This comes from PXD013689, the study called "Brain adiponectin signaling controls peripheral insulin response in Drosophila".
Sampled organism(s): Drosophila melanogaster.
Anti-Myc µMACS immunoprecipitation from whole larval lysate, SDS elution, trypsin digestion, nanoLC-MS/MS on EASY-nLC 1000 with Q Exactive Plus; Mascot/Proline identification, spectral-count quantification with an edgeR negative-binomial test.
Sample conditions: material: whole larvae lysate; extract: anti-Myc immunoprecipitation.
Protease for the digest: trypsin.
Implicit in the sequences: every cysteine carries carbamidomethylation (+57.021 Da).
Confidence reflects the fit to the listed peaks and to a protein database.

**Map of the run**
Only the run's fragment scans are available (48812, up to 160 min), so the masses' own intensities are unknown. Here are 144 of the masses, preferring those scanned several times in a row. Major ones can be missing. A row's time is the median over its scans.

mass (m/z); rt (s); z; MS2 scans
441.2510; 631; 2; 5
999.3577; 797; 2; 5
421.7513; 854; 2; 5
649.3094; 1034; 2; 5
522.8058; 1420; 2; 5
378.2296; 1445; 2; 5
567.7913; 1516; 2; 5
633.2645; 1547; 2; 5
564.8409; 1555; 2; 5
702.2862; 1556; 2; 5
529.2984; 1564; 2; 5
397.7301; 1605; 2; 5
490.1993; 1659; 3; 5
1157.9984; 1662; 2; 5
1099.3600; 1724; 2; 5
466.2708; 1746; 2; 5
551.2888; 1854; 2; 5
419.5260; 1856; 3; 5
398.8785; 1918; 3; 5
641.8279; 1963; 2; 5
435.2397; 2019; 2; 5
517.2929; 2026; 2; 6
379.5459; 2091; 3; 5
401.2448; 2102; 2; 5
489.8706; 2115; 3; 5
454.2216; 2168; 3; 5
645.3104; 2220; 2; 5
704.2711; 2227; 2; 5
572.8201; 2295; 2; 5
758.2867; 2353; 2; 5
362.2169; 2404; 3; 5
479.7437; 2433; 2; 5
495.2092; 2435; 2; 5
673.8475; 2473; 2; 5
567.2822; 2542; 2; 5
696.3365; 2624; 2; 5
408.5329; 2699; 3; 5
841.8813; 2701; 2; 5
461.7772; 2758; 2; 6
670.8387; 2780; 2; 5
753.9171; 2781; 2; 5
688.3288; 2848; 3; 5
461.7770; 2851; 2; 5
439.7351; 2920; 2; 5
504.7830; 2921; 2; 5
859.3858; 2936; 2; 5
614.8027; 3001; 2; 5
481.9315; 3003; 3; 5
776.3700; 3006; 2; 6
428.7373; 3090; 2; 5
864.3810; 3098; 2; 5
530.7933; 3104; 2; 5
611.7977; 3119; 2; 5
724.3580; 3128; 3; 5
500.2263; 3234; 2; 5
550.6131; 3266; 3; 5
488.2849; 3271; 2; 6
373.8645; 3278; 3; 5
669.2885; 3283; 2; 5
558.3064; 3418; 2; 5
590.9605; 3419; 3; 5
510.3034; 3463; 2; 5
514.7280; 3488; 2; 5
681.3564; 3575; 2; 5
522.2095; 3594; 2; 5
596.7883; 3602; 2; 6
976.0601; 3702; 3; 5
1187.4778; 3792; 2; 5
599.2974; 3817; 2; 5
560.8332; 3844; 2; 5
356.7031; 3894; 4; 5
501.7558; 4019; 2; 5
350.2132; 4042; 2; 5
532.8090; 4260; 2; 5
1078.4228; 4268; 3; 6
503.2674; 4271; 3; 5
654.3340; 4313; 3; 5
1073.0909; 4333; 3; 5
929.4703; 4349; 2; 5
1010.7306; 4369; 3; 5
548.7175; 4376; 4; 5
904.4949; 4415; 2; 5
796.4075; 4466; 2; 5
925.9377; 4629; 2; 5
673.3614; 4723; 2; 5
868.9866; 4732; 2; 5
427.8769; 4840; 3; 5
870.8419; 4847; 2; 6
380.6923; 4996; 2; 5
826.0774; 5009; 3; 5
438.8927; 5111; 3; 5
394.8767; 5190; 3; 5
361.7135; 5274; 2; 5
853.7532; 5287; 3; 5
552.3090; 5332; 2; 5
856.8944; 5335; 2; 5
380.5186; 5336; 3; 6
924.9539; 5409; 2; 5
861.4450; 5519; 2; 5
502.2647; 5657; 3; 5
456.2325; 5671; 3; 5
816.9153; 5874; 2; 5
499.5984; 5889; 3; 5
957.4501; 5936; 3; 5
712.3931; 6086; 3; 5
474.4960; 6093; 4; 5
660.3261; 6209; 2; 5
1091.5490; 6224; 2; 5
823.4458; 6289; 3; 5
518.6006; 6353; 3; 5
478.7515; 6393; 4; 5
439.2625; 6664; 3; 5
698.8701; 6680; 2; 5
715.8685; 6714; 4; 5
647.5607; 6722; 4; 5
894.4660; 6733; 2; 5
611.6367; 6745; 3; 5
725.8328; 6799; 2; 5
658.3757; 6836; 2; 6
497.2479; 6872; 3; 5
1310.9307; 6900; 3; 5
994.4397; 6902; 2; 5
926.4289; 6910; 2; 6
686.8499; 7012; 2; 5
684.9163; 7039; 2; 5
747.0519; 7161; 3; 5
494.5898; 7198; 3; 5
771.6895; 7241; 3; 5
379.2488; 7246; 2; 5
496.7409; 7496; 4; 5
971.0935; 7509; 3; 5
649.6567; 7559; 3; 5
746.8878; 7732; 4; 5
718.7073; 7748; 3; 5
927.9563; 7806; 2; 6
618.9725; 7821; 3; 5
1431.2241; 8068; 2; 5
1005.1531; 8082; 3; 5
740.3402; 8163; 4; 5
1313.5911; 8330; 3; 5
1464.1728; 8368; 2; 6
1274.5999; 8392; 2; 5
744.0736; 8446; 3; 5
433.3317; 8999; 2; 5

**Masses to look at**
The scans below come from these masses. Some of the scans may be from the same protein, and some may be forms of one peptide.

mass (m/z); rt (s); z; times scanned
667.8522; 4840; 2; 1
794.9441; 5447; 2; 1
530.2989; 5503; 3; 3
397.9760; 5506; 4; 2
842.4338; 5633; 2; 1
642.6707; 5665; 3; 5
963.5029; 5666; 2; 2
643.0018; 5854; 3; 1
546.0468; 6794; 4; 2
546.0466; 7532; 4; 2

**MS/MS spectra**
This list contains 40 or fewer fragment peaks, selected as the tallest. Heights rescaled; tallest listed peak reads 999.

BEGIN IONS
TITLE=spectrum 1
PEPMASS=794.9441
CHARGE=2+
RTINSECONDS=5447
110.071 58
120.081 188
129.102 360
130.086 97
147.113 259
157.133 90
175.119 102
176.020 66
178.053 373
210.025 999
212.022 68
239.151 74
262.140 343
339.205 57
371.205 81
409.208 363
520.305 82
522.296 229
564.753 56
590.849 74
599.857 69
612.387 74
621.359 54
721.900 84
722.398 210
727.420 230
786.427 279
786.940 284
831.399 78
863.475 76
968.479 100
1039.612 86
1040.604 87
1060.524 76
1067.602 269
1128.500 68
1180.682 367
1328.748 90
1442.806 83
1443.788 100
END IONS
Leading candidate: VRDKLNNQVLFDK
Confidence: very high, 99%
Fragment ions:
mz,ion
147.113,y1
262.140,y2
409.208,y3
522.296,y4
621.359,y5
863.475,y7
371.205,b3
612.387,b5
1067.602,b9
1180.682,b10
590.849,b10++
721.900,b12++
129.102,y1-H2O
130.086,y1-NH3
239.151,b2-NH3
1039.612,a9
786.427,prec-NH3++
120.081,imm. F

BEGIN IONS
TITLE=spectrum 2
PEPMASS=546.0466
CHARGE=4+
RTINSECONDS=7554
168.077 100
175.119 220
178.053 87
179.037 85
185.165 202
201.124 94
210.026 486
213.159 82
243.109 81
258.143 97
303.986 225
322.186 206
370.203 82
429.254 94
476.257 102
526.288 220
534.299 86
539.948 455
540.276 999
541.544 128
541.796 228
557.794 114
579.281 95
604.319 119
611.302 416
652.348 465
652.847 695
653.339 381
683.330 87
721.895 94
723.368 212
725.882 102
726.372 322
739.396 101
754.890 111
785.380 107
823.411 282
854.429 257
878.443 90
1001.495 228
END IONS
Compared with scan 1, this peptide measures about 592.28 Da heavier. Recurring here: scan 1's b12++. Shifted by that mass: scan 1's y1 to 739.396 (y6 here), y2 to 854.429 (y7 here), y3 to 1001.495 (y8 here).
Leading candidate: VRDKLNNQVLFDKATYEK
Confidence: high, 90%
Fragment ions:
mz,ion
540.276,y4
611.302,y5
739.396,y6
370.203,y6++
854.429,y7
1001.495,y8
557.794,y9++
604.319,y15+++
534.299,b9++
721.895,b12++
258.143,y2-H2O
476.257,b8-NH3++
541.544,prec-H2O++++
541.796,prec-NH3++++

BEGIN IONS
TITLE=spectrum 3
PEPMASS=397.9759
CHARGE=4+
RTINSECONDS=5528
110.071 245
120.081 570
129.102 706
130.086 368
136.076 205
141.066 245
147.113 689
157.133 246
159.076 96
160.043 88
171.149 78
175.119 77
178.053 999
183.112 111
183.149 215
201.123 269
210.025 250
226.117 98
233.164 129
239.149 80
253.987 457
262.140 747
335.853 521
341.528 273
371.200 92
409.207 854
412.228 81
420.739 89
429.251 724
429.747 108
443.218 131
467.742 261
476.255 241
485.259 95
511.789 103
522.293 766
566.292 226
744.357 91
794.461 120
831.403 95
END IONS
Same neutral mass as scan 1, at another charge. Shared peaks include scan 1's b3, y1, y2, y3 and y4.
Leading candidate: VRDKLNNQVLFDK
Confidence: very high, 99%
Fragment ions:
mz,ion
147.113,y1
262.140,y2
409.207,y3
522.293,y4
371.200,b3
420.739,b7++
129.102,y1-H2O
130.086,y1-NH3
239.149,b2-NH3
120.081,b2-NH3++
412.228,b7-NH3++
476.255,b8-NH3++

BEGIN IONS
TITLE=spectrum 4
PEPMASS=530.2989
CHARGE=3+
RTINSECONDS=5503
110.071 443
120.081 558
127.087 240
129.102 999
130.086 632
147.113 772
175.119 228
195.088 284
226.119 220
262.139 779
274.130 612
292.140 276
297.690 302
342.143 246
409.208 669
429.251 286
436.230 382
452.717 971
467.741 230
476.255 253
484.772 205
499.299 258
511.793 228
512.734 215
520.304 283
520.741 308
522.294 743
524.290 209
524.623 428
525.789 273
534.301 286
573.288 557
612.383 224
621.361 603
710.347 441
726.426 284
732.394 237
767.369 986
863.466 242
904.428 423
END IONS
The same neutral mass as scan 3, in a different charge state and at about the same time. The peaks in common include scan 3's y1, y2, y3 and y4.
Leading candidate: VRDKLNNQVLFDK
Confidence: very high, 99%
Fragment ions:
mz,ion
147.113,y1
262.139,y2
409.208,y3
522.294,y4
621.361,y5
863.466,y7
499.299,b4
612.383,b5
726.426,b6
484.772,b8++
534.301,b9++
129.102,y1-H2O
130.086,y1-NH3
732.394,y6-NH3
120.081,b2-NH3++
297.690,b5-H2O++
476.255,b8-NH3++
525.789,b9-NH3++
524.290,prec-H2O+++
524.623,prec-NH3+++

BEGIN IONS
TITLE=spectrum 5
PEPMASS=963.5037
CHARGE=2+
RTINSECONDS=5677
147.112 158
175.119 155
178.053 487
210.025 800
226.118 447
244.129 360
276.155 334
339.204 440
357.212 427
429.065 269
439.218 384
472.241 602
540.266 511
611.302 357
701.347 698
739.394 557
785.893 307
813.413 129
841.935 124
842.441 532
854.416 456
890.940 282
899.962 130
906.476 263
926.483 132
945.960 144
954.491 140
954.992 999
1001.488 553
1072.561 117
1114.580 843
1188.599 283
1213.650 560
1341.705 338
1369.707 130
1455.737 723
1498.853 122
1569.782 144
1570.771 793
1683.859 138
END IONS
Against scan 2, the neutral mass is about 255.16 Da lighter. Recurring here: that scan's y4, y5, y6, y7 and y8.
Leading candidate: DKLNNQVLFDKATYEK
Confidence: very high, 99%
Fragment ions:
mz,ion
147.112,y1
276.155,y2
439.218,y3
540.266,y4
611.302,y5
739.394,y6
854.416,y7
1001.488,y8
1114.580,y9
1213.650,y10
1341.705,y11
1455.737,y12
1569.782,y13
841.935,y14++
244.129,b2
357.212,b3
1072.561,b9
226.118,b2-H2O
339.204,b3-H2O
1369.707,b12-NH3
954.491,prec-H2O++
954.992,prec-NH3++

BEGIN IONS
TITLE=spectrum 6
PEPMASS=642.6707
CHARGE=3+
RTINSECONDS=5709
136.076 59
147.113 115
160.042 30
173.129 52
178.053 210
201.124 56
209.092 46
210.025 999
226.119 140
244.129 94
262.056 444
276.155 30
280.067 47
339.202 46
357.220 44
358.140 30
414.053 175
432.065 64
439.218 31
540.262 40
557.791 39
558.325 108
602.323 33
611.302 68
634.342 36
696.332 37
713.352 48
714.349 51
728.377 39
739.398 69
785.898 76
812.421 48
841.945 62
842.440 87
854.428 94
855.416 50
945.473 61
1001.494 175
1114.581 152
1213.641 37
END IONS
Same neutral mass as scan 5, at another charge. Recurring here: that scan's y4, y5, y6, y7, y8, y9, y10 and y14++.
Leading candidate: DKLNNQVLFDKATYEK
Confidence: very high, 99%
Fragment ions:
mz,ion
147.113,y1
276.155,y2
439.218,y3
540.262,y4
611.302,y5
739.398,y6
854.428,y7
1001.494,y8
1114.581,y9
557.791,y9++
1213.641,y10
728.377,y12++
841.945,y14++
244.129,b2
713.352,b6
812.421,b7
226.119,b2-H2O
339.202,b3-H2O
696.332,b6-NH3
136.076,imm. Y
842.440,y14++ iso1

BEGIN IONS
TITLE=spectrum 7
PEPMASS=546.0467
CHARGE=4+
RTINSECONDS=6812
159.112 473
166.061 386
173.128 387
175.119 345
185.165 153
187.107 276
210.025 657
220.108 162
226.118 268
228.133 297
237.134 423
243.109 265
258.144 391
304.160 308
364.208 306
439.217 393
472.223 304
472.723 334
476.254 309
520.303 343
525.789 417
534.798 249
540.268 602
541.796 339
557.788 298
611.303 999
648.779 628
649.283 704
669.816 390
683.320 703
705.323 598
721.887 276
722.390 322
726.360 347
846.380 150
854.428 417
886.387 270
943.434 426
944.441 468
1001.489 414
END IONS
The same precursor as scan 2, but 12 min earlier. Recurring here: scan 2's b12++, y4, y5, y7, y8 and y9++.
Leading candidate: VRDKLNNQVLFDKATYEK
Confidence: high, 90%
Fragment ions:
mz,ion
439.217,y3
540.268,y4
611.303,y5
854.428,y7
1001.489,y8
557.788,y9++
721.887,b12++
258.144,y2-H2O
476.254,b8-NH3++
525.789,b9-NH3++
541.796,prec-NH3++++
722.390,b12++ iso1

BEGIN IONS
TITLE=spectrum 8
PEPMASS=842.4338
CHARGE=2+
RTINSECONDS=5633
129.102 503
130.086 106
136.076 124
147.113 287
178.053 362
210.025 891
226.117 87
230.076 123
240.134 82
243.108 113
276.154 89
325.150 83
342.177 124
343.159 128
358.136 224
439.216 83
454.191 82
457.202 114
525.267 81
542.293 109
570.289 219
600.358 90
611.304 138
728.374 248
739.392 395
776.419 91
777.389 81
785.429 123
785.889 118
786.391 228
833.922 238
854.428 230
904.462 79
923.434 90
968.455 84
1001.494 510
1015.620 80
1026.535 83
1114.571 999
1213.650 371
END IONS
Compared with scan 6, the neutral mass is about 242.14 Da lighter. Recurring here: scan 6's y3, y5, y6, y7, y8, y9, y10 and y12++. Shifted by that mass: that scan's b7 to 570.289 (b5 here).
Leading candidate: LN(deam)NQVLFDKATYEK
Confidence: very high, 98%
Fragment ions:
mz,ion
147.113,y1
276.154,y2
439.216,y3
611.304,y5
739.392,y6
854.428,y7
1001.494,y8
1114.571,y9
1213.650,y10
728.374,y12++
785.889,y13++
343.159,b3
570.289,b5
129.102,y1-H2O
130.086,y1-NH3
777.389,y13-NH3++
325.150,b3-H2O
454.191,b4-NH3
542.293,a5
833.922,prec-NH3++
230.076,int. N(deam)N
243.108,int. NQ
342.177,int. NQV
358.136,int. N(deam)NQ
457.202,int. N(deam)NQV
136.076,imm. Y

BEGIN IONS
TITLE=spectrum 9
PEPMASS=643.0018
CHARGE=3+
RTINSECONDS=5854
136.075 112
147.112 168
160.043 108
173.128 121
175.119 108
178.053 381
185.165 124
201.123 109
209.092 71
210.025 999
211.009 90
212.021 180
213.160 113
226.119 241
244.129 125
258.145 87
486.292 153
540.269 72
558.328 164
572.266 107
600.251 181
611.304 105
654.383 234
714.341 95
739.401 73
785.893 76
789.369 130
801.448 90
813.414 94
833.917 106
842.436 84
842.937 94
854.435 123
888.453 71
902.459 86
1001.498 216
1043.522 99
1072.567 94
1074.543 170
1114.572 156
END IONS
Compared with scan 5, the neutral mass is about 0.99 Da heavier. Shared peaks include that scan's b2, y1, y4, y5, y6, y7, y8 and y9. Moved by the same mass, divided by the ion's charge: scan 5's y14++ to 842.436.
Leading candidate: DKLNN(deam)QVLFDKATYEK
Confidence: low, 50%
Other candidates: DKLN(deam)NQVLFDKATYEK, low, 40%; DKLNNQ(deam)VLFDKATYEK, very low, 5%
Too few site-determining ions to place the modification firmly.
Fragment ions (first sequence):
mz,ion
147.112,y1
540.269,y4
611.304,y5
739.401,y6
854.435,y7
1001.498,y8
1114.572,y9
785.893,y13++
842.436,y14++
244.129,b2
714.341,b6
813.414,b7
258.145,y2-H2O
833.917,y14-NH3++
226.119,b2-H2O
136.075,imm. Y
842.937,y14++ iso1

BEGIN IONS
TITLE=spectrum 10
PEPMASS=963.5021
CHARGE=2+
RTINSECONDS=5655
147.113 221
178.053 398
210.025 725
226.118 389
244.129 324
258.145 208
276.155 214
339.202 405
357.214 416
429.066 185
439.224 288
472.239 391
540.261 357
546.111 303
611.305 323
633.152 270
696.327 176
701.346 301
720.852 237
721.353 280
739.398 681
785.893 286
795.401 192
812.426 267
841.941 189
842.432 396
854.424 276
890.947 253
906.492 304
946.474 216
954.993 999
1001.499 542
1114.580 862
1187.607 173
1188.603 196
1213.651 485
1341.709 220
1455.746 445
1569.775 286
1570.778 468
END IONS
The same neutral mass as scan 6, at another charge. The peaks in common include scan 6's y4, y5, y6, y7, y8, y9, y10 and y14++.
Leading candidate: DKLNNQVLFDKATYEK
Confidence: very high, 99%
Fragment ions:
mz,ion
147.113,y1
276.155,y2
439.224,y3
540.261,y4
611.305,y5
739.398,y6
854.424,y7
1001.499,y8
1114.580,y9
1213.651,y10
1341.709,y11
1455.746,y12
1569.775,y13
841.941,y14++
244.129,b2
357.214,b3
812.426,b7
1187.607,b10
258.145,y2-H2O
226.118,b2-H2O
339.202,b3-H2O
696.327,b6-NH3
795.401,b7-NH3
954.993,prec-NH3++
1188.603,b10 iso1
1570.778,y13 iso1

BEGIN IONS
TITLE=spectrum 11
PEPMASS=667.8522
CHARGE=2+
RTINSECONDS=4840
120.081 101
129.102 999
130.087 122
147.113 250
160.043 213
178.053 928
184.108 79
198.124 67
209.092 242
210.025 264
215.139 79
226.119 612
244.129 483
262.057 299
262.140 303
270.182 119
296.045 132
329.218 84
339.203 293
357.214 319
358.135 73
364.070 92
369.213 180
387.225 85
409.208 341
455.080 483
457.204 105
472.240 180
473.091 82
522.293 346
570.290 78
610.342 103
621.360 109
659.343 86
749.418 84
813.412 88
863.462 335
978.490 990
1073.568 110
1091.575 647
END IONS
Relative to scan 1, this peptide measures about 254.18 Da lighter. The peaks in common include that scan's y1, y2, y3, y4, y5 and y7. Moved by the same mass: that scan's b9 to 813.412 (b7 here).
Leading candidate: DKLN(deam)NQVLFDK
Confidence: very high, 99%
Fragment ions:
mz,ion
147.113,y1
262.140,y2
409.208,y3
522.293,y4
621.360,y5
749.418,y6
863.462,y7
978.490,y8
1091.575,y9
610.342,y10++
244.129,b2
357.214,b3
472.240,b4
813.412,b7
1073.568,b9
129.102,y1-H2O
130.087,y1-NH3
226.119,b2-H2O
339.203,b3-H2O
329.218,a3
659.343,prec-NH3++
358.135,int. N(deam)NQ
457.204,int. N(deam)NQV
120.081,imm. F

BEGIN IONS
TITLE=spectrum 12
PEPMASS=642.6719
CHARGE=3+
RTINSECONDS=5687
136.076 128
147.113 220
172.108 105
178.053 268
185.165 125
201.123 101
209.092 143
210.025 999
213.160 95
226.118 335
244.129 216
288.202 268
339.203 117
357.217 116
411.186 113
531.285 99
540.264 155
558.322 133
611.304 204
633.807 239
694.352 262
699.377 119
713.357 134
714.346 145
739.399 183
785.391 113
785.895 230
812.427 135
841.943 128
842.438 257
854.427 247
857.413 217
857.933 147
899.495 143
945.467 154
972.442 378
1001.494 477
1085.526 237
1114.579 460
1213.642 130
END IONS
Same neutral mass as scan 5, at another charge and at about the same time. Recurring here: that scan's y4, y5, y6, y7, y8, y9, y10 and y14++.
Leading candidate: DKLNNQVLFDKATYEK
Confidence: very high, 99%
Fragment ions:
mz,ion
147.113,y1
540.264,y4
611.304,y5
739.399,y6
854.427,y7
1001.494,y8
1114.579,y9
1213.642,y10
841.943,y14++
244.129,b2
357.217,b3
713.357,b6
812.427,b7
226.118,b2-H2O
339.203,b3-H2O
185.165,int. VL-CO
213.160,int. VL
136.076,imm. Y
842.438,y14++ iso1

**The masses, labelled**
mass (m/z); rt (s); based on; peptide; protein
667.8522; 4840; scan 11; DKLN(deam)NQVLFDK; RpS25
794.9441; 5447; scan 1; VRDKLNNQVLFDK; RpS25
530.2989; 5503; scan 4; VRDKLNNQVLFDK; RpS25
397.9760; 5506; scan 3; VRDKLNNQVLFDK; RpS25
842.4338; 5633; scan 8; LN(deam)NQVLFDKATYEK; RpS25
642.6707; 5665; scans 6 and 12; DKLNNQVLFDKATYEK; RpS25
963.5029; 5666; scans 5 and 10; DKLNNQVLFDKATYEK; RpS25
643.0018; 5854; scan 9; DKLNN(deam)QVLFDKATYEK (site uncertain); RpS25
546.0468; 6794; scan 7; VRDKLNNQVLFDKATYEK; RpS25
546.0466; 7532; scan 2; VRDKLNNQVLFDKATYEK; RpS25

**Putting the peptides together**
- Scans 1, 2, 3, 4, 5, 6, 7, 8, 9, 10, 11 and 12: 5 peptides of Small ribosomal subunit protein eS25 (RpS25, P48588). These scans cover residues 39-56 of its 117 residues.